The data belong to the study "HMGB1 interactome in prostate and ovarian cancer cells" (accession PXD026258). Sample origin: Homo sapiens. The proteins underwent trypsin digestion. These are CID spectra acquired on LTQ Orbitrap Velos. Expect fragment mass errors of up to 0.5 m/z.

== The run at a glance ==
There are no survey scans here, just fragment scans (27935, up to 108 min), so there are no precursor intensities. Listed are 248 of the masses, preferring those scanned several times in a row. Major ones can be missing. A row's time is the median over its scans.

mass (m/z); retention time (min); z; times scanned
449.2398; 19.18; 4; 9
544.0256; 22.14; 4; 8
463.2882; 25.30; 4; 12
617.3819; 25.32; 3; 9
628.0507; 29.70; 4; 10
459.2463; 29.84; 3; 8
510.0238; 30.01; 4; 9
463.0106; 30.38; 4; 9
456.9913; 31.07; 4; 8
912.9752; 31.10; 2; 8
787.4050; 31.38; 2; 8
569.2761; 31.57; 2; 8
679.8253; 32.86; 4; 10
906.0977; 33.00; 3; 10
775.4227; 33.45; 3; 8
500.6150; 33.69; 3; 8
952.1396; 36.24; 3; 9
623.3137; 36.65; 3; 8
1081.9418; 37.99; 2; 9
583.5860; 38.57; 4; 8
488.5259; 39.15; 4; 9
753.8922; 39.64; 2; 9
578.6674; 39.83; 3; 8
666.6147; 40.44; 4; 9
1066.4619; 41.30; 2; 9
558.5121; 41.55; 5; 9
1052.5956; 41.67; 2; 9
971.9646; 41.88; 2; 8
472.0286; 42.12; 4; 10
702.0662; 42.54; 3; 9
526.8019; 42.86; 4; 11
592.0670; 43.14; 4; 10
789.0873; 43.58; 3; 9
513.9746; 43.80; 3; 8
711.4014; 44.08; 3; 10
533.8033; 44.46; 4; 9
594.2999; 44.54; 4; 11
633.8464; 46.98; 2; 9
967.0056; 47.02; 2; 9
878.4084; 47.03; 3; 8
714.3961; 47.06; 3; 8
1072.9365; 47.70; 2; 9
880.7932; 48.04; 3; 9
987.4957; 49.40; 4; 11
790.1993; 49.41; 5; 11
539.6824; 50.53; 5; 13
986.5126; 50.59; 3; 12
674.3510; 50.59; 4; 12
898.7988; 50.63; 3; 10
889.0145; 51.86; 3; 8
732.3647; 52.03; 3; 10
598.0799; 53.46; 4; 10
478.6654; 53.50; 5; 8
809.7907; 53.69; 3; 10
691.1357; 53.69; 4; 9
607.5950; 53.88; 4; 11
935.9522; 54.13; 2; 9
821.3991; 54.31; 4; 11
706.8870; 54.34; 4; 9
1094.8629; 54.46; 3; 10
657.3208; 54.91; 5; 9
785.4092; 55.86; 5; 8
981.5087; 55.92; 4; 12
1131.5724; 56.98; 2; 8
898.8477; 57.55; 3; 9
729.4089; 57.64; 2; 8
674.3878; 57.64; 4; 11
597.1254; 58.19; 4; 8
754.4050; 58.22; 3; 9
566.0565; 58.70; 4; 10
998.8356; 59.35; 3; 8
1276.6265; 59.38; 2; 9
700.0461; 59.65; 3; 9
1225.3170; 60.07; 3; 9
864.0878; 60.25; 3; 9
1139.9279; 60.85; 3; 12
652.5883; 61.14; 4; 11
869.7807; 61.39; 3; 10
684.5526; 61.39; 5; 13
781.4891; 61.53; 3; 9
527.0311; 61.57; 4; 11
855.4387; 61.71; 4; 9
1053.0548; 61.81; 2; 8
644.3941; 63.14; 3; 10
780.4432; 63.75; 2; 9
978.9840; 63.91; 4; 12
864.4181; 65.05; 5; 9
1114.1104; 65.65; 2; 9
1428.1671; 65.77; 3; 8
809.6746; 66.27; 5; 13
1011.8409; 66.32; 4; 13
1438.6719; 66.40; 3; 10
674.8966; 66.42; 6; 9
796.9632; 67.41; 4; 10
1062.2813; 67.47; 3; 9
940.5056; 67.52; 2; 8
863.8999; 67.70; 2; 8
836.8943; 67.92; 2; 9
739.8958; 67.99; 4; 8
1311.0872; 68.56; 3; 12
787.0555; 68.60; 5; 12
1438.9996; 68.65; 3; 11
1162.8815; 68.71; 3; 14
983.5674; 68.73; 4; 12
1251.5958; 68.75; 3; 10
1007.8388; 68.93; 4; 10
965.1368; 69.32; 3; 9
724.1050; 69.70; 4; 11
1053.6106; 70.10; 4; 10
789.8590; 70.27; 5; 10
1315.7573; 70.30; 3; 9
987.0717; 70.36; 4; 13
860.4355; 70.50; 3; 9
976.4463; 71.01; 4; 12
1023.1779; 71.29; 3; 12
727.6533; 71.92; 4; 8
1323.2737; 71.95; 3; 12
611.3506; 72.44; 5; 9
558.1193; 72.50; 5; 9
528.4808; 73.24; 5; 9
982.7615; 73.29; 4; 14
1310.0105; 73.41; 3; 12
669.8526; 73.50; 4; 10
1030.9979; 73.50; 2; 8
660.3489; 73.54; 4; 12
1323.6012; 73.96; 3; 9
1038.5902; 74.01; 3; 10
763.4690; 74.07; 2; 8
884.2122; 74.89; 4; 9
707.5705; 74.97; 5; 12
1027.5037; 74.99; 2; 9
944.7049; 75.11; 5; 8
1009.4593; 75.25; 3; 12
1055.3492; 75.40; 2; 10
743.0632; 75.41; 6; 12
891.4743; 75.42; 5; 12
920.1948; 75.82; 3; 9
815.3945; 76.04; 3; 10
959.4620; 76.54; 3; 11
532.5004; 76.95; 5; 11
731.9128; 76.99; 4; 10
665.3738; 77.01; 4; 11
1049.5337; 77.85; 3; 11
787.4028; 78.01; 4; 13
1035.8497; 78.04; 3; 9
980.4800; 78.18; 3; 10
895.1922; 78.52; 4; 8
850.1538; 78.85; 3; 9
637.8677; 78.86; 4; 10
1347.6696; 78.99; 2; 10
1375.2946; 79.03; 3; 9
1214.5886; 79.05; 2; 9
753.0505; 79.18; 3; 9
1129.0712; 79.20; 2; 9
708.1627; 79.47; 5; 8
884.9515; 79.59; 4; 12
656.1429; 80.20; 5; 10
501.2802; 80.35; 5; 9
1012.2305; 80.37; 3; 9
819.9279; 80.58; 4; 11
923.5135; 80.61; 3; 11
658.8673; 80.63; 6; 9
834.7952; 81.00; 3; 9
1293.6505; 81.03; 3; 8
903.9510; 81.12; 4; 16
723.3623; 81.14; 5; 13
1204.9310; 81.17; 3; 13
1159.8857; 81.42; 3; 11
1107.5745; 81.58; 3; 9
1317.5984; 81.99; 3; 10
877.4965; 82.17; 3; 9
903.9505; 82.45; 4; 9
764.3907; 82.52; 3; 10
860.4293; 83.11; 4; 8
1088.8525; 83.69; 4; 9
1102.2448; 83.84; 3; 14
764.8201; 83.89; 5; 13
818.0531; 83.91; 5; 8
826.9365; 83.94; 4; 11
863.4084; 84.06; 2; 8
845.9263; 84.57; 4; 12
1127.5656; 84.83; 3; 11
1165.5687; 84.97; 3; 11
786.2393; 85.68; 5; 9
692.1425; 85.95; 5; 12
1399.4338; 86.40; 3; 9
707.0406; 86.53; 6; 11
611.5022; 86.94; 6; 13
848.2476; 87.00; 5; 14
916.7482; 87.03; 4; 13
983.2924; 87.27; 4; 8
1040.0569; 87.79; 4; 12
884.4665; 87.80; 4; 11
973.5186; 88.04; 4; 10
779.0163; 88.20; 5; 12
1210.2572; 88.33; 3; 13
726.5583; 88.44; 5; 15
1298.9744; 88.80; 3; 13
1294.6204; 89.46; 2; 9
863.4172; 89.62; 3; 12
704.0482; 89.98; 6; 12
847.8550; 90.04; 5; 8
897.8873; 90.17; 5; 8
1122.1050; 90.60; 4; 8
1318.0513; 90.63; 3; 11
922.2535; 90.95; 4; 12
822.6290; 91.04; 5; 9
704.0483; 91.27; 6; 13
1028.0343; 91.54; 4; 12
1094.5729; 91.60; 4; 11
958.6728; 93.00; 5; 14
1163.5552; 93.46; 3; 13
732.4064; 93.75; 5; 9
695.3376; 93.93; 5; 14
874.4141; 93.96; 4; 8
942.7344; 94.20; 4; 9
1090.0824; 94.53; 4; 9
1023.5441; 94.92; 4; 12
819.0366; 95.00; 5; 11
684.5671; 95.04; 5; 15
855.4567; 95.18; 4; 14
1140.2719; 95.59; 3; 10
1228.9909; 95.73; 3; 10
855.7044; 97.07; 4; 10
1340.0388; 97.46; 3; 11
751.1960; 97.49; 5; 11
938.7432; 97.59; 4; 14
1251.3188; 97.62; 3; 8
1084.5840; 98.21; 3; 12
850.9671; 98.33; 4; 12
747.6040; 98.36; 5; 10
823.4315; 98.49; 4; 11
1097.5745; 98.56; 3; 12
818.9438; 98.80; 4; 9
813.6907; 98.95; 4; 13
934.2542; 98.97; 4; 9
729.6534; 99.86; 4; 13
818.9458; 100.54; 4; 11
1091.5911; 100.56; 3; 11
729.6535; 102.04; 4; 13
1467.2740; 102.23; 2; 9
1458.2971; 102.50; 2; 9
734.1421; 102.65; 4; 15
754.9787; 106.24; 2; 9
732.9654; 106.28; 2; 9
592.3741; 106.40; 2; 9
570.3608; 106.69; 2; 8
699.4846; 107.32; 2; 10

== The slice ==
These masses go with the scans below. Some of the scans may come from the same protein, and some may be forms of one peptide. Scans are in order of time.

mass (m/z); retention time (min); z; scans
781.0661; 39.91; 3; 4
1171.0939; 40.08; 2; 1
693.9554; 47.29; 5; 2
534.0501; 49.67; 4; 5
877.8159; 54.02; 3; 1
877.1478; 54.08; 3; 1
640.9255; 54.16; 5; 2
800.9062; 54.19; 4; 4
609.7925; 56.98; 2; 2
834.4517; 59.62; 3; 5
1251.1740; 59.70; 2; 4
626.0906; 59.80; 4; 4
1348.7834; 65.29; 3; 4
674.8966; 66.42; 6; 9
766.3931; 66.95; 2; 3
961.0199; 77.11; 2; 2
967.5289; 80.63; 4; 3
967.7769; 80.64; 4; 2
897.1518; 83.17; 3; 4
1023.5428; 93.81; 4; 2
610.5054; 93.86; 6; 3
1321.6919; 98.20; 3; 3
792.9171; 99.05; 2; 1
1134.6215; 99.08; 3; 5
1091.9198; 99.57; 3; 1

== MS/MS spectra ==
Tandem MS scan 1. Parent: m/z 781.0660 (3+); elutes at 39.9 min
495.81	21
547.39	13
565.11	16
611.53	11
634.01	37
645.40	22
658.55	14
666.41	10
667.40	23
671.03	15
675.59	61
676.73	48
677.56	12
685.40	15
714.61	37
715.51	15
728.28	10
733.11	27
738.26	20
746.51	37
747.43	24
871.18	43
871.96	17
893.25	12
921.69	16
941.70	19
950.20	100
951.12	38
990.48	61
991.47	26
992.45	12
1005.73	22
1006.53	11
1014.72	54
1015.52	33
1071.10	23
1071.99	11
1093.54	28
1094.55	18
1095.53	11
Identified fragments: y6 645.40 | y7 +T 746.51 | y9 +PF 990.48 | y9^2+ 495.81 | y10 +C 1093.54 | y10^2+ 547.39 | y11^2+ +K 611.53 | y12^2+ +K 675.59 | y13^2+ +D 733.11 | y15^2+ +YI 871.18 | y16^2+ +T 921.69 | y17^2+ +G 950.20 | y17^3+ 634.01 | y18^2+ +E 1014.72 | y19^2+ +I 1071.10 | y19^3+ 714.61 | y20^3+ +A 738.26 | y9 13C 991.47 | y10 13C 1094.55
Peptide: EAIEGTYIDKKCPFTGNVSIR (90%)
From: Small ribosomal subunit protein uS17 (RPS11, P62280)

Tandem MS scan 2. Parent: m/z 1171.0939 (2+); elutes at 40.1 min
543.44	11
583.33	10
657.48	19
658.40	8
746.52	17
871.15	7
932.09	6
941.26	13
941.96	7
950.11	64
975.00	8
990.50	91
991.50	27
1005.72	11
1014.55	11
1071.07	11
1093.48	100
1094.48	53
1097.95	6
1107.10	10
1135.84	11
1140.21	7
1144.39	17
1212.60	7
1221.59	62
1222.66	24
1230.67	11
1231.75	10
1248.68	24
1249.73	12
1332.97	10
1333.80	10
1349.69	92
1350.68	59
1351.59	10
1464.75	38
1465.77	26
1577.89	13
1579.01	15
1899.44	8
The same neutral mass as scan 1, at another charge and at about the same time. Shared peaks include scan 1's y7, y9, y10, y15^2+, y17^2+, y18^2+ and y19^2+.
Identified fragments: y7 746.52 | y9 +PF 990.50 | y10 +C 1093.48 | y11 +K 1221.59 | y12 +K 1349.69 | y13 +D 1464.75 | y14 +I 1577.89 | y15^2+ +Y 871.15 | y17^2+ +GT 950.11 | y18^2+ +E 1014.55 | y19^2+ +I 1071.07 | b11 1248.68 | y18-18^2+ 1005.72 | b6-18 583.33 | b11-18 1230.67 | b18-18^2+ 975.00 | y9 13C 991.50 | y10 13C 1094.48 | y11 13C 1222.66 | b11-18 13C 1231.75 | b11 13C 1249.73 | y12 13C 1350.68 | y13 13C 1465.77 | y14 13C 1579.01
Peptide: EAIEGTYIDKKCPFTGNVSIR (90%)
From: Small ribosomal subunit protein uS17 (RPS11, P62280)

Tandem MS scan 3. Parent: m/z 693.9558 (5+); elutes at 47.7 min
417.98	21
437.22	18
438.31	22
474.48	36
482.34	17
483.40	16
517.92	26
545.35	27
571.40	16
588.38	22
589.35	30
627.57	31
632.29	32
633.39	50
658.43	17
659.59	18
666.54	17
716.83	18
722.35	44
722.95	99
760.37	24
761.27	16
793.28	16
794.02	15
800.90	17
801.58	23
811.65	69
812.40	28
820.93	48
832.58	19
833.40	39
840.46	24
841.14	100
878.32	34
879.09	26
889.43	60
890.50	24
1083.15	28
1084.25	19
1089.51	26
Identified fragments: y7 832.58 | y8 +G 889.43 | y10 +TV 1089.51 | y10^2+ 545.35 | y15^2+ 794.02 | y22^3+ 811.65 | y24^3+ +LS 878.32 | b7^2+ 417.98 | b8^2+ +L 474.48 | b9^2+ +S 517.92 | b16^3+ 627.57 | b19^2+ +IGD 1083.15 | b19^3+ 722.35 | b20^3+ or b13-18^2+ 760.37 | y8 13C 890.50
Peptide: HKNMSVHLSPCFRDVQIGDIVTVGECRPLSK (90%)
From: Small ribosomal subunit protein uS17 (RPS11, P62280)

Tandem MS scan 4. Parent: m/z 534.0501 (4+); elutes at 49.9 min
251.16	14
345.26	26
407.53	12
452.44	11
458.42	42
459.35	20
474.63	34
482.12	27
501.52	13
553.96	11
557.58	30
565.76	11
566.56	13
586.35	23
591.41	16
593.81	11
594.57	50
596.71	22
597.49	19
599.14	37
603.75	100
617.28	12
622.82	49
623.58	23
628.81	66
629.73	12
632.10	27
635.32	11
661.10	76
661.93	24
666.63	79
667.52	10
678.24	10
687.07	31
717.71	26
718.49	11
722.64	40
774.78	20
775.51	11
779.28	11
Identified fragments: y3 +LGR 345.26 | y4 +L 458.42 | y5 +K 586.35 | y10^2+ 593.81 | b2 +HL 251.16 | b8^2+ 474.63 | b10^2+ +DE 596.71 | b11^2+ +E 661.10 | b12^2+ +L 717.71 | b13^2+ +N 774.78
Peptide: HLQLAIRN[+0.9840]DEELNKLLGR (65%); HLQ[+0.9840]LAIRNDEELNKLLGR (15%)
From: Histone H2A type 1-C (H2AC6, Q93077) (or a close relative), if the peptide is right

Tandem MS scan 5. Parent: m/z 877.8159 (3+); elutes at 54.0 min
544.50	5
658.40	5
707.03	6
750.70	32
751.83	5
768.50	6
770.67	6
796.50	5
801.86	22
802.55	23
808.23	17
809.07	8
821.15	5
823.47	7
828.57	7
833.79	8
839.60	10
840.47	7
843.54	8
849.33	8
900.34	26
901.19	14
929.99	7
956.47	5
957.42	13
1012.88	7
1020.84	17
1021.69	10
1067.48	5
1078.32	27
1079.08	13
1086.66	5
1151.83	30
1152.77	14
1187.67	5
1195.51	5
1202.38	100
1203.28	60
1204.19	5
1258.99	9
Identified fragments: y5 544.50 | y7 +LL 770.67 | y12 1187.67 | y14^2+ +PK 707.03 | y16^2+ +DS 808.23 | y18^2+ +AL 900.34 | y19^2+ +L 956.47 | y20^2+ +Q 1020.84 | y22^2+ +FD 1151.83 | y23^2+ +T 1202.38 | y24^2+ +L 1258.99 | y24^3+ 839.60 | y15^2+ or b14^2+ 750.70 | b15^2+ or y23^3+ 801.86 | y21^2+ or b21-18^2+ 1078.32
Peptide: ILTFDQLALDSPKGCGTVLLSGPRK with an M+2 precursor (80%); ILTFDQ[+0.9840]LALDSPKGCGTVLLSGPRK with an M+1 precursor (5%)
From: Large ribosomal subunit protein eL18 (RPL18, Q07020)

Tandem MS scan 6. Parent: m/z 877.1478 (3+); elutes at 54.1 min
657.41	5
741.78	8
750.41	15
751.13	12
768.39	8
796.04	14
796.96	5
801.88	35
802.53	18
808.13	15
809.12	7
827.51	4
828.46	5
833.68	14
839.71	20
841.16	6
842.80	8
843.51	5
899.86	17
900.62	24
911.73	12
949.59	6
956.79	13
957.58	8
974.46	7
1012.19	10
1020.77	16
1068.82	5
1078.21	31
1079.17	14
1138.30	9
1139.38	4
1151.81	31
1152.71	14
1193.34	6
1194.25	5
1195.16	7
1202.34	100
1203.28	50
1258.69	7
Identified fragments: y6 657.41 | y16^2+ 808.13 | y18^2+ +AL 899.86 | y19^2+ +L 956.79 | y20^2+ +Q 1020.77 | y21^2+ +D 1078.21 | y22^2+ +F 1151.81 | y22^3+ 768.39 | y23^2+ +T 1202.34 | y24^2+ +L 1258.69 | y24^3+ 839.71 | b14^2+ or y15^2+ 750.41 | b15^2+ or y23^3+ 801.88
Peptide: ILTFDQLALDSPKGCGTVLLSGPRK (90%)
From: Large ribosomal subunit protein eL18 (RPL18, Q07020)

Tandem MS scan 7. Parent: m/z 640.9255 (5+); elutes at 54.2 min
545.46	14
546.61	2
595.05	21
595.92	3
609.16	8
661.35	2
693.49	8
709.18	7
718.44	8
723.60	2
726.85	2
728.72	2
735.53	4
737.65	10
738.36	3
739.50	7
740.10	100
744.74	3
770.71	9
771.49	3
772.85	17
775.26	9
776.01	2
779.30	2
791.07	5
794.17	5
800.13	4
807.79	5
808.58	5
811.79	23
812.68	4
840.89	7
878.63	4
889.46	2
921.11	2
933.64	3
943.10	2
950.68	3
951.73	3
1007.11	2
Relative to scan 3, this peptide measures about 265.15 Da lighter. Recurring here: that scan's y10^2+, y15^2+ and y22^3+. Shifted by that mass, divided by the ion's charge: scan 3's b19^2+ to 950.68 (b17^2+ here).
Identified fragments: y10^2+ 545.46 | y11^2+ +V 595.05 | y14^2+ +GDI 737.65 | y15^2+ +I 794.17 | y22^3+ 811.79 | b17^2+ 950.68 | b18^2+ +I 1007.11
Peptide: NMSVHLSPCFRDVQIGDIVTVGECRPLSK (90%)
From: Small ribosomal subunit protein uS17 (RPS11, P62280)

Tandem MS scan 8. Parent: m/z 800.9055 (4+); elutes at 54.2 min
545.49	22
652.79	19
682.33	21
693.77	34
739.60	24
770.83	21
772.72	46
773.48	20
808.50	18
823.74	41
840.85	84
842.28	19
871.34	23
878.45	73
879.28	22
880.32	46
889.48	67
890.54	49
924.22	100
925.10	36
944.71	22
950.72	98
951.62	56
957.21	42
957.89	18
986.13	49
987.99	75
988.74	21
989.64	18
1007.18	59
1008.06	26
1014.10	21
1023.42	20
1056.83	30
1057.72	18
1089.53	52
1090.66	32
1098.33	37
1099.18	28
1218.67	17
The same neutral mass as scan 7, at another charge and at about the same time. Shared peaks include scan 7's b17^2+, b18^2+ and y10^2+.
Identified fragments: y8 889.48 | y10 +TV 1089.53 | y10^2+ 545.49 | y24^3+ 878.45 | y26^3+ +VH 957.21 | y27^3+ +S 986.13 | b6 682.33 | b17^2+ 950.72 | b18^2+ +I 1007.18 | b19^2+ +V 1056.83 | y8 13C 890.54 | y10 13C 1090.66
Peptide: NMSVHLSPCFRDVQIGDIVTVGECRPLSK (90%)
From: Small ribosomal subunit protein uS17 (RPS11, P62280)

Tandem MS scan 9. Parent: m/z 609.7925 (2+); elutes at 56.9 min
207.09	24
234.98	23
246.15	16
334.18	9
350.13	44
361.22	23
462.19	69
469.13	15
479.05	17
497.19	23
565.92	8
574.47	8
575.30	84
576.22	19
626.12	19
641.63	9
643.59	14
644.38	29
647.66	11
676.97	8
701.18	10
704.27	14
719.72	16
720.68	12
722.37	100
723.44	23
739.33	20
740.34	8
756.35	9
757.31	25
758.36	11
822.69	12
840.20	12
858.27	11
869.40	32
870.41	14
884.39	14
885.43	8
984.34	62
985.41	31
Identified fragments: y2 +AR 246.15 | y3 +D 361.22 | y4 +T 462.19 | y5 +L 575.30 | y6 +F 722.37 | y7 +F 869.40 | y8 +D 984.34 | b2 +SF 234.98 | b3 +D 350.13 | b4 +F 497.19 | b5 +F 644.38 | b6 +L 757.31 | b7 +T 858.27 | b6-18 739.33 | a2 207.09 | a4 469.13 | y5 13C 576.22 | y6 13C 723.44 | b6-18 13C 740.34 | b6 13C 758.36 | y7 13C 870.41 | y8 13C 985.41
Peptide: SFDFFLTDAR (99%)
From: Ribosomal L1 domain-containing protein 1 (RSL1D1, O76021)

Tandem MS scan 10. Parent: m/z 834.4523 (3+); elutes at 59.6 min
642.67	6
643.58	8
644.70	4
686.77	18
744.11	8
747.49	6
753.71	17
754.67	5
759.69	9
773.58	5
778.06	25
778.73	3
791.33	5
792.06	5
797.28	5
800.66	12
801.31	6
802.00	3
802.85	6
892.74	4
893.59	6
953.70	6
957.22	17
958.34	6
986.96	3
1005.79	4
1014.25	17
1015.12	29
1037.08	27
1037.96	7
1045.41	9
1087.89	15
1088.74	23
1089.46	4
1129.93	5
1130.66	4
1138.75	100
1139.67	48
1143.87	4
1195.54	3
Compared with scan 6, the neutral mass is about 128.09 Da lighter. Shifted by that mass, divided by the ion's charge: scan 6's y16^2+ to 744.11 (y15^2+ here), y19^2+ to 892.74 (y18^2+ here), y21^2+ to 1014.25 (y20^2+ here), y22^2+ to 1087.89 (y21^2+ here).
Identified fragments: y14^2+ 686.77 | y15^2+ +D 744.11 | y16^2+ +L 800.66 | y18^2+ +LA 892.74 | y20^2+ +DQ 1014.25 | y21^2+ +F 1087.89 | b10 1130.66 | b15^2+ 802.00
Peptide: ILTFDQLALDSPKGCGTVLLSGPR (90%)
From: Large ribosomal subunit protein eL18 (RPL18, Q07020)

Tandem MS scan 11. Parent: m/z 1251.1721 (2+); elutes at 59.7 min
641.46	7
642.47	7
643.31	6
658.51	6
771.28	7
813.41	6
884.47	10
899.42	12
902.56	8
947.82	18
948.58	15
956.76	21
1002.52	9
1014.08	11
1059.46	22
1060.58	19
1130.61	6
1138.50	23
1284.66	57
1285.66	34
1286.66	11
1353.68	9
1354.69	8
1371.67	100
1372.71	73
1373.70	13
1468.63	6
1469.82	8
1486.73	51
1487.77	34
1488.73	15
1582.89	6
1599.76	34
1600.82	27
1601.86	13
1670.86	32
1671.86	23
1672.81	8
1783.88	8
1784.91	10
Relative to scan 6, this peptide measures about 128.09 Da lighter. Moved by the same mass, divided by the ion's charge: that scan's y20^2+ to 956.76 (y19^2+ here), y21^2+ to 1014.08 (y20^2+ here), y23^2+ to 1138.50 (y22^2+ here).
Identified fragments: y9 899.42 | y10 +C 1002.52 | y11 +G 1059.46 | y13 +PK 1284.66 | y14 +S 1371.67 | y15 +D 1486.73 | y16 +L 1599.76 | y17 +A 1670.86 | y18 +L 1783.88 | y19^2+ +Q 956.76 | y20^2+ +D 1014.08 | y22^2+ +TF 1138.50 | b8 902.56 | b10 +LD 1130.61 | y14-18 1353.68 | y15-18 1468.63 | y15-17 1469.82 | y16-17 1582.89 | b7-18 813.41 | b8-18 884.47 | y11 13C 1060.58 | y13 13C 1285.66 | y14 13C 1372.71 | y15 13C 1487.77 | y16 13C 1600.82 | y17 13C 1671.86 | y18 13C 1784.91
Peptide: ILTFDQLALDSPKGCGTVLLSGPR (90%)
From: Large ribosomal subunit protein eL18 (RPL18, Q07020)

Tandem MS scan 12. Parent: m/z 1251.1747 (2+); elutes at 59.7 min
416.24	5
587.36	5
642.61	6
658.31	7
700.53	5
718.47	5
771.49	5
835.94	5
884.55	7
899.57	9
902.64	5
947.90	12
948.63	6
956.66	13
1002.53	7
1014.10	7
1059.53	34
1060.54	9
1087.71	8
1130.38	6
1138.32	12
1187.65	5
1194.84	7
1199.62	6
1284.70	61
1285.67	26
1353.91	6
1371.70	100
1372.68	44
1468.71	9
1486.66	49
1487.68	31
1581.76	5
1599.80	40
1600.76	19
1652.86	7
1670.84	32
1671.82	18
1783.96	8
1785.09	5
The same precursor as scan 11 and at about the same time. Shared peaks include scan 11's y14, y15, y16, y17, y18, y19^2+, y20^2+ and y22^2+.
Identified fragments: y4 416.24 | y9 899.57 | y10 +C 1002.53 | y11 +G 1059.53 | y12 +K 1187.65 | y13 +P 1284.70 | y14 +S 1371.70 | y15 +D 1486.66 | y16 +L 1599.80 | y17 +A 1670.84 | y17^2+ 835.94 | y18 +L 1783.96 | y19^2+ +Q 956.66 | y20^2+ +D 1014.10 | y21^2+ +F 1087.71 | y22^2+ +T 1138.32 | y23^2+ +L 1194.84 | b6 718.47 | b8 +LA 902.64 | y15-18 1468.71 | y16-18 1581.76 | y17-18 1652.86 | b6-18 700.53 | b8-18 884.55 | b11-18 1199.62 | y19-18^2+ or y19-17^2+ 947.90 | y11 13C 1060.54 | y13 13C 1285.67 | y14 13C 1372.68 | y15 13C 1487.68 | y16 13C 1600.76 | y17 13C 1671.82 | y18 13C 1785.09
Peptide: ILTFDQLALDSPKGCGTVLLSGPR (90%)
From: Large ribosomal subunit protein eL18 (RPL18, Q07020)

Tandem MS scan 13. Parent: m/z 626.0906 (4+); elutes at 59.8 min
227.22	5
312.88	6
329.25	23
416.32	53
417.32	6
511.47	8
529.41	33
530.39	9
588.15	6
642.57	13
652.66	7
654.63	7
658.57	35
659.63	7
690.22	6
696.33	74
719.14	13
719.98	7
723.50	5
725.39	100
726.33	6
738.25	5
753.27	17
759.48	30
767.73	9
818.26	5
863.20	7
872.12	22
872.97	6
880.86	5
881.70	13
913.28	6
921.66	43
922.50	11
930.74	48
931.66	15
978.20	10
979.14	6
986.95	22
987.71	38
Identified fragments: y3 +GPR 329.25 | y4 +S 416.32 | y5 +L 529.41 | y6 +L 642.57 | y22^3+ 759.48 | b2 +IL 227.22 | b18^2+ 930.74 | b19^2+ +L 986.95 | y5-18 511.47 | y7-18 723.50 | b17-18^2+ 872.12 | b18-18^2+ 921.66 | b19-18^2+ 978.20 | y4 13C 417.32 | y5 13C 530.39
Peptide: ILTFDQLALDSPKGCGTVLLSGPR (90%)
From: Large ribosomal subunit protein eL18 (RPL18, Q07020)

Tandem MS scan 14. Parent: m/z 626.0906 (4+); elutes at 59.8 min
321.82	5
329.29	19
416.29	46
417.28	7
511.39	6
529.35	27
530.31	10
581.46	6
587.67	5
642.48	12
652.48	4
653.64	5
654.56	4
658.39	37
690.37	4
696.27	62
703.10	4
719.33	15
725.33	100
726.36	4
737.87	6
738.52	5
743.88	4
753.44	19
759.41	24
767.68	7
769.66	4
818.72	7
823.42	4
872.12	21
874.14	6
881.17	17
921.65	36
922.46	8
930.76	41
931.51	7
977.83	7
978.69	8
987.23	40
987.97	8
Same precursor as scan 13 and at about the same time. Shared peaks include that scan's b18^2+, b19^2+, y3, y4, y5, y6 and y22^3+.
Identified fragments: y3 +GPR 329.29 | y4 +S 416.29 | y5 +L 529.35 | y6 +L 642.48 | y6^2+ 321.82 | y15^2+ 743.88 | y22^3+ 759.41 | b17^2+ 881.17 | b18^2+ +V 930.76 | b19^2+ +L 987.23 | y5-18 511.39 | b17-18^2+ 872.12 | b18-18^2+ 921.65 | y4 13C 417.28 | y5 13C 530.31
Peptide: ILTFDQLALDSPKGCGTVLLSGPR (90%)
From: Large ribosomal subunit protein eL18 (RPL18, Q07020)

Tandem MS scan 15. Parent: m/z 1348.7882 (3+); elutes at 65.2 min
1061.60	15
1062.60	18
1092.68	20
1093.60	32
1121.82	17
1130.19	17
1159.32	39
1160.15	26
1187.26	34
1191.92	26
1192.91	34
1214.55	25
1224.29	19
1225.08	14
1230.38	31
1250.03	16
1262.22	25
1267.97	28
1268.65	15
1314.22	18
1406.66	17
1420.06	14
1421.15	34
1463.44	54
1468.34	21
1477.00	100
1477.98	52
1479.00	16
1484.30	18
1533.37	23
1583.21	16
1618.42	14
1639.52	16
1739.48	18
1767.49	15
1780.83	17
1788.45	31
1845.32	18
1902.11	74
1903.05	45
Identified fragments: y10 1092.68 | b9 1061.60 | b21^2+ 1214.55 | b23^2+ +AQ 1314.22 | b27^2+ 1477.00 | b32^3+ 1159.32 | b33^2+ +V 1788.45 | b34^3+ +L 1230.38 | b35^3+ +L 1267.97 | y24^2+ or b22^2+ 1250.03
Peptide: HLQLAIRNDEELNKLLGRVTIAQGGVLPNIQAVLLPK (60%)
From: Histone H2A type 1-C (H2AC6, Q93077) (or a close relative), if the peptide is right

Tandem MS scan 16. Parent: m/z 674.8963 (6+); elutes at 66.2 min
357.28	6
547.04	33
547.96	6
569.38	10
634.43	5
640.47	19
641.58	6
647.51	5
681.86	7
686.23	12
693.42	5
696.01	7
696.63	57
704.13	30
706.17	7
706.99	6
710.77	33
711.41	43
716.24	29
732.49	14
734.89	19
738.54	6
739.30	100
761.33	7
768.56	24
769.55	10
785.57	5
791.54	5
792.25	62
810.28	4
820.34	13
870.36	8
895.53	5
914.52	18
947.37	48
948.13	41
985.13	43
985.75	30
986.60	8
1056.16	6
Identified fragments: y3 +LPK 357.28 | y5 +VL 569.38 | y6 +A 640.47 | y7 +Q 768.56 | y10^2+ +PNI 547.04 | y20^3+ 696.63 | b25^3+ 914.52 | b26^3+ +V 947.37 | b27^3+ +L 985.13 | y6 13C 641.58 | y7 13C 769.55
Peptide: HLQLAIRNDEELNKLLGRVTIAQGGVLPNIQAVLLPK (90%)
From: Histone H2A type 1-C (H2AC6, Q93077) (or a close relative)

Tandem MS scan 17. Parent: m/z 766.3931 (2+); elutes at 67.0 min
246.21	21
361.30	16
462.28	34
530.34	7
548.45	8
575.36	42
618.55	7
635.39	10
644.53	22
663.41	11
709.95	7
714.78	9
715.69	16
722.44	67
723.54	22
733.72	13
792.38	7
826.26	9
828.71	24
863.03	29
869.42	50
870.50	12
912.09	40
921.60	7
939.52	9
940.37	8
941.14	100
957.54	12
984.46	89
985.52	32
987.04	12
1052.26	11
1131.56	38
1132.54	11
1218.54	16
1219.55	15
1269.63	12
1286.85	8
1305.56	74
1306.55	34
Relative to scan 9, the neutral mass is about 313.20 Da heavier. The peaks in common include scan 9's y2, y3, y4, y5, y6, y7 and y8. Shifted by that mass: scan 9's b2 to 548.45 (b5 here), b3 to 663.41 (b6 here), b5 to 957.54 (b8 here).
Identified fragments: y2 +AR 246.21 | y3 +D 361.30 | y4 +T 462.28 | y5 +L 575.36 | y6 +F 722.44 | y7 +F 869.42 | y8 +D 984.46 | y9 +F 1131.56 | y10 +S 1218.54 | y11 +S 1305.56 | y12^2+ +L 709.95 | b5 548.45 | b6 +D 663.41 | b8 +FF 957.54 | b11 +LTD 1286.85 | y11-18^2+ 644.53 | b5-18 530.34 | b7-18 792.38 | b8-18 939.52 | a6 635.39 | y6 13C 723.54 | y7 13C 870.50 | y8 13C 985.52 | y9 13C 1132.54 | y10 13C 1219.55 | y11 13C 1306.55
Peptide: LLSSFDFFLTDAR (99%)
From: Ribosomal L1 domain-containing protein 1 (RSL1D1, O76021)

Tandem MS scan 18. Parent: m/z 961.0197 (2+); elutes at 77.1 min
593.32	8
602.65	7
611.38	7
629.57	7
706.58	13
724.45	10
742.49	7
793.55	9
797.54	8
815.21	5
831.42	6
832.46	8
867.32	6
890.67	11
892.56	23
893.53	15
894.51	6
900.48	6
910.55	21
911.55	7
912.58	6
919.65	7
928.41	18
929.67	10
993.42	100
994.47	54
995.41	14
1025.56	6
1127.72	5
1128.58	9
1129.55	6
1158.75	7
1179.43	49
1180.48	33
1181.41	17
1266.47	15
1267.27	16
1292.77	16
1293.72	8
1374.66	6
Identified fragments: y7 793.55 | y9 +PC 993.42 | y10 +W 1179.43 | y11 +L 1292.77 | b6 629.57 | b7 +L 742.49 | b8 +W 928.41 | b9 +P 1025.56 | b10 +C 1128.58 | b6-18 611.38 | b7-18 724.45 | b8-18 910.55 | a8 900.48 | b8-18 13C 911.55 | y9 13C 994.47 | b10 13C 1129.55 | y10 13C 1180.48 | y11 13C 1293.72
Peptide: LSTLTLLWPCPMTFVAK (90%)
From: ATP-dependent RNA helicase DHX30 (DHX30, Q7L2E3)

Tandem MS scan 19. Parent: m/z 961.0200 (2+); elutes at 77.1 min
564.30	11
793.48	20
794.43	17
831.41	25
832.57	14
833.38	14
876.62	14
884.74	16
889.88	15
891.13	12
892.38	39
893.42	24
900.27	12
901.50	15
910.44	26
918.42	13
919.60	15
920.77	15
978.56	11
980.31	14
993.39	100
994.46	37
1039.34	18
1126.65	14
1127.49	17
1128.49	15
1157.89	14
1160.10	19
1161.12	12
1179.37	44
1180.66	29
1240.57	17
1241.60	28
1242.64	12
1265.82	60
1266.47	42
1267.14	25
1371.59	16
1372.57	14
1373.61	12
The same precursor as scan 18 and at about the same time. The peaks in common include scan 18's y7, y9 and y10.
Identified fragments: y7 793.48 | y9 +PC 993.39 | y10 +W 1179.37 | b8-18 910.44 | y9 13C 994.46
Peptide: LSTLTLLWPCPMTFVAK (60%)
From: ATP-dependent RNA helicase DHX30 (DHX30, Q7L2E3), if the peptide is right

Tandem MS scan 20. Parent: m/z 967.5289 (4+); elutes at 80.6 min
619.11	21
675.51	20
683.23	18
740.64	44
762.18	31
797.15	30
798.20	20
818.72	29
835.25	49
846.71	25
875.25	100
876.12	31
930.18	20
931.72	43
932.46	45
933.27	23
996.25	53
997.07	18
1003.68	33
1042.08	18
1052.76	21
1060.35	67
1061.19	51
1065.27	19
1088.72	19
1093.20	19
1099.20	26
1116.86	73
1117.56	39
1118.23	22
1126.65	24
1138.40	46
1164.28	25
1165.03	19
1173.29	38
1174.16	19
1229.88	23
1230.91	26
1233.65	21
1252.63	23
Identified fragments: y6 675.51 | y10^2+ 619.11 | y12^2+ +DQ 740.64 | y13^2+ +L 797.15 | y14^2+ +V 846.71 | y16^2+ +IG 931.72 | y17^2+ +E 996.25 | y19^2+ +LQ 1116.86 | y20^2+ +L 1173.29 | y21^2+ +I 1229.88 | b15^2+ 762.18 | b16^2+ +L 818.72 | b17^2+ +L 875.25 | b19^2+ +QE 1003.68 | b21^2+ +IG 1088.72 | b22^2+ +V 1138.40 | b24^2+ +LD 1252.63 | b18-18^2+ or b26^3+ 930.18 | y18^2+ or b20^2+ 1060.35
Peptide: AVDSPNIKAVDEAVILLQEIGVLDQREYLTTLGQR (90%)
From: ATP-dependent RNA helicase DHX30 (DHX30, Q7L2E3)

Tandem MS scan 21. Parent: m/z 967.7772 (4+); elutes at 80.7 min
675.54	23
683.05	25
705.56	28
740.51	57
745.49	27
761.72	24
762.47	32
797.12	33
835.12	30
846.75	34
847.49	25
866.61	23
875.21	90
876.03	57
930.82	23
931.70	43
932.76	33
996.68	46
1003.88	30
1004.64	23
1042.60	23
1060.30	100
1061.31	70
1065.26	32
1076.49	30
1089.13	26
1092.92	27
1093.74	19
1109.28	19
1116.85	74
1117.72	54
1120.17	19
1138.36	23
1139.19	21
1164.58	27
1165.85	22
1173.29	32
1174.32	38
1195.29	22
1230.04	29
Identified fragments: y6 675.54 | y11^2+ 683.05 | y12^2+ +D 740.51 | y13^2+ +L 797.12 | y16^2+ +IGV 931.70 | y19^2+ +LQE 1116.85 | y20^2+ +L 1173.29 | y21^2+ +I 1230.04 | y31^3+ 1165.85 | b14^2+ 705.56 | b17^2+ +ILL 875.21 | b19^2+ +QE 1003.88 | b22^2+ +IGV 1138.36 | b29^3+ 1065.26 | y18^2+ or b20^2+ 1060.30
Peptide: AVDSPNIKAVDEAVILLQEIGVLDQREYLTTLGQR with an M+1 precursor (80%)
From: ATP-dependent RNA helicase DHX30 (DHX30, Q7L2E3), if the peptide is right

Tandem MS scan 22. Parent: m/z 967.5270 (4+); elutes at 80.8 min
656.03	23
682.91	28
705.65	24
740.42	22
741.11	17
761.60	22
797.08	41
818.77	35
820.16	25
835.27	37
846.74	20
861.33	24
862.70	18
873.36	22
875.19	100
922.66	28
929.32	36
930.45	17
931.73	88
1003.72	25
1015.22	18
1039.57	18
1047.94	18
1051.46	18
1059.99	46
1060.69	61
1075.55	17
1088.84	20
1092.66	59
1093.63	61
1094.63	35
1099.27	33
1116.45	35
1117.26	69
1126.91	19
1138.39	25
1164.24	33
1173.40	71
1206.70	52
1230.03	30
The same precursor as scan 20 and at about the same time. The peaks in common include that scan's b22^2+, y12^2+, y13^2+, y14^2+, y16^2+, y19^2+, y20^2+ and y21^2+.
Identified fragments: y11^2+ 682.91 | y12^2+ +D 740.42 | y13^2+ +L 797.08 | y14^2+ +V 846.74 | y16^2+ +IG 931.73 | y19^2+ +LQE 1116.45 | y20^2+ +L 1173.40 | y21^2+ +I 1230.03 | y27^3+ 1015.22 | b13^2+ 656.03 | b14^2+ +V 705.65 | b16^2+ +IL 818.77 | b17^2+ +L 875.19 | b19^2+ +QE 1003.72 | b21^2+ +IG 1088.84 | b22^2+ +V 1138.39 | y18^2+ or b20^2+ 1059.99
Peptide: AVDSPNIKAVDEAVILLQEIGVLDQREYLTTLGQR (90%)
From: ATP-dependent RNA helicase DHX30 (DHX30, Q7L2E3)

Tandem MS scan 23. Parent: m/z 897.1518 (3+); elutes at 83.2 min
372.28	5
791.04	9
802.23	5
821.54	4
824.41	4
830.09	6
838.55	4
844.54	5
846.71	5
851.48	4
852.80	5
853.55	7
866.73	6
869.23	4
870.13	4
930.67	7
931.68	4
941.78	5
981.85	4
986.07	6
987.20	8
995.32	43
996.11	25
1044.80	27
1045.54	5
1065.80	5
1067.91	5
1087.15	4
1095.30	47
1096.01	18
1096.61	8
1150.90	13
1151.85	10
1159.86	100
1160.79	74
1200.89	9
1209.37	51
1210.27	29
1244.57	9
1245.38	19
Identified fragments: y15^2+ 802.23 | y16^2+ +E 866.73 | y17^2+ +Q 930.67 | y18^2+ +E 995.32 | y19^2+ +V 1044.80 | y20^2+ +T 1095.30 | y21^2+ +E 1159.86 | y22^2+ +V 1209.37 | y23^2+ +A 1244.57 | b4 372.28 | y18-18^2+ 986.07 | y21-18^2+ 1150.90
Peptide: NSAVETVEQELLFVGSETGKLLAVR (90%)
From: Probable ATP-dependent RNA helicase DDX52 (DDX52, Q9Y2R4)

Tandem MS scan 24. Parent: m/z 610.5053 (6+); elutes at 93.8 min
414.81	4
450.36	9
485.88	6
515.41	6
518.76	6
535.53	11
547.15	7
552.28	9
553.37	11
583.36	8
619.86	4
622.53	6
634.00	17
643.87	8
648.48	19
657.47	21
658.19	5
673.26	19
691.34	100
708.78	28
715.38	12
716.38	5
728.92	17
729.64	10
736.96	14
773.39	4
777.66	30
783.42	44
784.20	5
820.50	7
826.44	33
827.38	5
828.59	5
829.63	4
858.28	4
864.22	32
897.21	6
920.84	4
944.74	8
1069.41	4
Identified fragments: y17^3+ 634.00 | y18^3+ +A 657.47 | y19^3+ +T 691.34 | y20^3+ +L 728.92 | y21^3+ +Y 783.42 | y22^3+ +E 826.44 | y23^3+ +L 864.22 | b7 552.28 | b8 +Y 715.38 | b12^2+ 535.53 | y4-17 515.41 | b10^2+ or y7-18^2+ 450.36 | b8 13C 716.38
Peptide: VGAGAPVYLAAVLEYLTAEILELAGNAARDNKKTR (90%)
From: Histone H2A type 1-C (H2AC6, Q93077) (or a close relative)

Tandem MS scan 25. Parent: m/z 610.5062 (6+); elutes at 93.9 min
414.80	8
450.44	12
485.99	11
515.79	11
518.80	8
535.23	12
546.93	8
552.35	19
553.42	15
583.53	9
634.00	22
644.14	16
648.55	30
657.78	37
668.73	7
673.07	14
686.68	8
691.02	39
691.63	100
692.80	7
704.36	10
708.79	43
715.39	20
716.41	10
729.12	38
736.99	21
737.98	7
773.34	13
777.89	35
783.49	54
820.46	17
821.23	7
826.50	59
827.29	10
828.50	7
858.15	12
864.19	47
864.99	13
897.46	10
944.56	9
Same precursor as scan 24 and at about the same time. The peaks in common include that scan's b8, y17^3+, y18^3+, y19^3+, y20^3+, y21^3+, y22^3+ and y23^3+.
Identified fragments: y17^3+ 634.00 | y18^3+ +A 657.78 | y19^3+ +T 691.02 | y20^3+ +L 729.12 | y21^3+ +Y 783.49 | y22^3+ +E 826.50 | y23^3+ +L 864.19 | b7 552.35 | b8 +Y 715.39 | b9^2+ +L 414.80 | b8 13C 716.41
Peptide: VGAGAPVYLAAVLEYLTAEILELAGNAARDNKKTR (90%)
From: Histone H2A type 1-C (H2AC6, Q93077) (or a close relative)

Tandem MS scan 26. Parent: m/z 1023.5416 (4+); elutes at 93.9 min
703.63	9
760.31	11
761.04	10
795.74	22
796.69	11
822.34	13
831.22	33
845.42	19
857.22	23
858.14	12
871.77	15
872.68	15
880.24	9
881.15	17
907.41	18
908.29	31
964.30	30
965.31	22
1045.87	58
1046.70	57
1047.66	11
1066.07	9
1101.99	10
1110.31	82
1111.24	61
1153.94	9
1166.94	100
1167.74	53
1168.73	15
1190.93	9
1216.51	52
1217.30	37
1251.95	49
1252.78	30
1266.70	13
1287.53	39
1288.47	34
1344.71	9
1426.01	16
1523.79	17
Identified fragments: y16^2+ 857.22 | y17^2+ +T 907.41 | y18^2+ +L 964.30 | y19^2+ +Y 1045.87 | y20^2+ +E 1110.31 | y21^2+ +L 1166.94 | y22^2+ +V 1216.51 | y23^2+ +A 1251.95 | y24^2+ +A 1287.53 | y28^2+ 1523.79 | b14^2+ 703.63 | b16^2+ +LA 795.74 | b17^2+ +A 831.22
Peptide: GNYAERVGAGAPVYLAAVLEYLTAEILELAGNAARDNKK (90%)
From: Histone H2A type 1-C (H2AC6, Q93077) (or a close relative)

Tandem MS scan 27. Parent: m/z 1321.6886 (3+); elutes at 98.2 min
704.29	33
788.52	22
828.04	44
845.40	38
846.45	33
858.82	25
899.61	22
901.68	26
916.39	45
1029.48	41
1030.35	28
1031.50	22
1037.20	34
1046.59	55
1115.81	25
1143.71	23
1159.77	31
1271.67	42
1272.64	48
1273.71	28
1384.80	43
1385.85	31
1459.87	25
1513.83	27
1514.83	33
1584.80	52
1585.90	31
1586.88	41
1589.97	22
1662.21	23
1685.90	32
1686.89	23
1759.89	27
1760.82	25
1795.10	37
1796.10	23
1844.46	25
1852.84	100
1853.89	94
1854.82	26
Identified fragments: y7 788.52 | y8 +G 845.40 | y9 +A 916.39 | y10 +L 1029.48 | y12 +LE 1271.67 | y13 +I 1384.80 | y14 +E 1513.83 | y15 +A 1584.80 | y16 +T 1685.90 | b16 1589.97 | b18 +AV 1759.89 | y10 13C 1030.35 | y13 13C 1385.85 | y15 13C 1585.90 | y16 13C 1686.89 | b18 13C 1760.82
Peptide: GNYAERVGAGAPVYLAAVLEYLTAEILELAGNAARDNK (90%)
From: Histone H2A type 1-C (H2AC6, Q93077) (or a close relative)

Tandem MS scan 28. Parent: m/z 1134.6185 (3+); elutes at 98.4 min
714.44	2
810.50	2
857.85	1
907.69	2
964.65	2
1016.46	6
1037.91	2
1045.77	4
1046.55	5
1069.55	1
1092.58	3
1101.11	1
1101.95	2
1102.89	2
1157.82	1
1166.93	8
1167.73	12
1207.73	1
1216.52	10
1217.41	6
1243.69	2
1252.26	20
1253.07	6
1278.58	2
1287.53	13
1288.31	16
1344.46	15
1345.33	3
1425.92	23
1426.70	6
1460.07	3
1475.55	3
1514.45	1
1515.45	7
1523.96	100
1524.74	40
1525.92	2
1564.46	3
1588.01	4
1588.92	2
Identified fragments: no assignments
Peptide: no peptide assigned

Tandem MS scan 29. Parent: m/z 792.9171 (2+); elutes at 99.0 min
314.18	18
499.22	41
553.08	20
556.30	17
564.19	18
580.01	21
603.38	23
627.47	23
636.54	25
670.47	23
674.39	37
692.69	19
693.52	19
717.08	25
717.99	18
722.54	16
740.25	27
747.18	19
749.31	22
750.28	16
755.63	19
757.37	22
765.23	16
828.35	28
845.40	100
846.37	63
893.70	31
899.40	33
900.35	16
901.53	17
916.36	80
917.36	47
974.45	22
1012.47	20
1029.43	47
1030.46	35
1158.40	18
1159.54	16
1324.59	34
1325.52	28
Compared with scan 27, the neutral mass is about 2378.22 Da lighter. Shared peaks include scan 27's y8, y9 and y10.
Identified fragments: y5 603.38 | y6 +A 674.39 | y8 +GN 845.40 | y9 +A 916.36 | y10 +L 1029.43 | y11 +E 1158.40 | y11^2+ 580.01 | y12^2+ +L 636.54 | y13^2+ +I 692.69 | y14^2+ +E 757.37 | b3 +AEI 314.18 | b5 +LE 556.30 | b7 +LA 740.25 | b13 1324.59 | y8-17 828.35 | y10-17 1012.47 | y12-18^2+ 627.47 | y8 13C 846.37 | y9 13C 917.36 | y10 13C 1030.46 | y11 13C 1159.54 | b13 13C 1325.52
Peptide: AEILELAGNAARDNK (99%)
From: Histone H2A type 1-C (H2AC6, Q93077) (or a close relative)

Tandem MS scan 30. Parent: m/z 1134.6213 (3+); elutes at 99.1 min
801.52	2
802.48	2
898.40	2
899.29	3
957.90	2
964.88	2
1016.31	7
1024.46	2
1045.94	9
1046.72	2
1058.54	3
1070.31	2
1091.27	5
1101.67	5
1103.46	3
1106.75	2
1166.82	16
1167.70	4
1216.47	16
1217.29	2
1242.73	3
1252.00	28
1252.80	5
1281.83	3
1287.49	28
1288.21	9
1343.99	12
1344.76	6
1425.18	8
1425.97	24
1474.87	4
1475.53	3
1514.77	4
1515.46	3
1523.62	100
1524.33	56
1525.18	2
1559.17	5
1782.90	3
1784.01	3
Identified fragments: y7 802.48 | y19^2+ 1045.94 | y21^2+ +LE 1166.82 | y22^2+ +V 1216.47 | y23^2+ +A 1252.00 | y24^2+ +A 1287.49 | y25^2+ +L 1343.99 | y26^2+ +Y 1425.18 | y28^2+ +PV 1523.62 | y29^2+ +A 1559.17
Peptide: VGAGAPVYLAAVLEYLTAEILELAGNAARDNKK with an M+1 precursor (85%)
From: Histone H2A type 1-C (H2AC6, Q93077) (or a close relative)

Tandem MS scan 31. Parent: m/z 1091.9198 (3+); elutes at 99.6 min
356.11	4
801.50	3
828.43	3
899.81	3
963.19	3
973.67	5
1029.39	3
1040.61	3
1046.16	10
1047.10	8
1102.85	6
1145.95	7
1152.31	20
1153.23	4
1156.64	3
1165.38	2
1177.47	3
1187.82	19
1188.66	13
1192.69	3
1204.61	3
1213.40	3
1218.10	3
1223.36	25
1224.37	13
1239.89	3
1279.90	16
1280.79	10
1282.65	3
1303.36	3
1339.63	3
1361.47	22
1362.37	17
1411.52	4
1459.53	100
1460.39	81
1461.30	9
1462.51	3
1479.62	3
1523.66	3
Identified fragments: y10 1029.39 | y19^2+ 1046.16 | y20^2+ +L 1102.85 | y21^2+ +V 1152.31 | y22^2+ +A 1187.82 | y23^2+ +A 1223.36 | y24^2+ +L 1279.90 | y25^2+ +Y 1361.47 | y27^2+ +PV 1459.53 | y29^2+ +GA 1523.66 | b5 356.11 | b9 828.43
Peptide: VGAGAPVYLAAVLEYLTAEILELAGNAARDNK with an M+1 precursor (80%)
From: Histone H2A type 1-C (H2AC6, Q93077) (or a close relative), if the peptide is right

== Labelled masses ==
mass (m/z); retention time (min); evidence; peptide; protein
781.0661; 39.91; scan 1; EAIEGTYIDKKCPFTGNVSIR; RPS11
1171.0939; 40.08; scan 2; EAIEGTYIDKKCPFTGNVSIR; RPS11
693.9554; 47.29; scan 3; HKNMSVHLSPCFRDVQIGDIVTVGECRPLSK; RPS11
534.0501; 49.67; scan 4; HLQLAIRN[+0.9840]DEELNKLLGR (uncertain); H2AC6 (or a close relative), if the peptide is right
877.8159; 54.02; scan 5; ILTFDQLALDSPKGCGTVLLSGPRK with an M+2 precursor (uncertain); RPL18
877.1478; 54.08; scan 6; ILTFDQLALDSPKGCGTVLLSGPRK; RPL18
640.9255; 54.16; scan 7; NMSVHLSPCFRDVQIGDIVTVGECRPLSK; RPS11
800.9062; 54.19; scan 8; NMSVHLSPCFRDVQIGDIVTVGECRPLSK; RPS11
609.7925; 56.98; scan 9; SFDFFLTDAR; RSL1D1
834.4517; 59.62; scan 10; ILTFDQLALDSPKGCGTVLLSGPR; RPL18
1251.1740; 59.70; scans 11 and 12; ILTFDQLALDSPKGCGTVLLSGPR; RPL18
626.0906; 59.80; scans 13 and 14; ILTFDQLALDSPKGCGTVLLSGPR; RPL18
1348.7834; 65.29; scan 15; HLQLAIRNDEELNKLLGRVTIAQGGVLPNIQAVLLPK (uncertain); H2AC6 (or a close relative), if the peptide is right
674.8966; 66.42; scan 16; HLQLAIRNDEELNKLLGRVTIAQGGVLPNIQAVLLPK; H2AC6 (or a close relative)
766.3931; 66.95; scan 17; LLSSFDFFLTDAR; RSL1D1
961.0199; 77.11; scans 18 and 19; LSTLTLLWPCPMTFVAK; DHX30
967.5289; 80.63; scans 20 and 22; AVDSPNIKAVDEAVILLQEIGVLDQREYLTTLGQR; DHX30
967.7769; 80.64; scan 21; AVDSPNIKAVDEAVILLQEIGVLDQREYLTTLGQR with an M+1 precursor (uncertain); DHX30, if the peptide is right
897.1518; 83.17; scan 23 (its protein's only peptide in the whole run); NSAVETVEQELLFVGSETGKLLAVR; DDX52 (rests on one peptide)
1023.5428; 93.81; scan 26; GNYAERVGAGAPVYLAAVLEYLTAEILELAGNAARDNKK; H2AC6 (or a close relative)
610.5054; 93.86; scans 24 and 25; VGAGAPVYLAAVLEYLTAEILELAGNAARDNKKTR; H2AC6 (or a close relative)
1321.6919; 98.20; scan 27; GNYAERVGAGAPVYLAAVLEYLTAEILELAGNAARDNK; H2AC6 (or a close relative)
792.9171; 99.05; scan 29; AEILELAGNAARDNK; H2AC6 (or a close relative)
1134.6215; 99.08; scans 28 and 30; VGAGAPVYLAAVLEYLTAEILELAGNAARDNKK with an M+1 precursor; H2AC6 (or a close relative)
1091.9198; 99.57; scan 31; VGAGAPVYLAAVLEYLTAEILELAGNAARDNK with an M+1 precursor (uncertain); H2AC6 (or a close relative), if the peptide is right

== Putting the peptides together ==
- Scans 1, 2, 3, 7 and 8: 3 peptides of Small ribosomal subunit protein uS17 (RPS11, P62280). These scans cover residues 49-69 and 106-136 of its 158 residues.
- Scans 5, 6, 10, 11, 12, 13 and 14: 2 peptides of Large ribosomal subunit protein eL18 (RPL18, Q07020). These scans cover residues 120-144 of its 188 residues.
- Scans 9 and 17: 2 peptides of Ribosomal L1 domain-containing protein 1 (RSL1D1, O76021). These scans cover residues 148-160 of its 490 residues.
- Scans 16, 24, 25, 26, 27, 29 and 30: 6 peptides of Histone H2A type 1-C (H2AC6, Q93077). These scans cover residues 38-78 and 83-119 of its 130 residues. Each could also come from a close relative. Scans 4, 15 and 31 may belong here too.
- Scans 18, 20 and 22: 2 peptides of ATP-dependent RNA helicase DHX30 (DHX30, Q7L2E3). These scans cover residues 277-293 and 839-873 of its 1194 residues. Scans 19 and 21 may belong here too.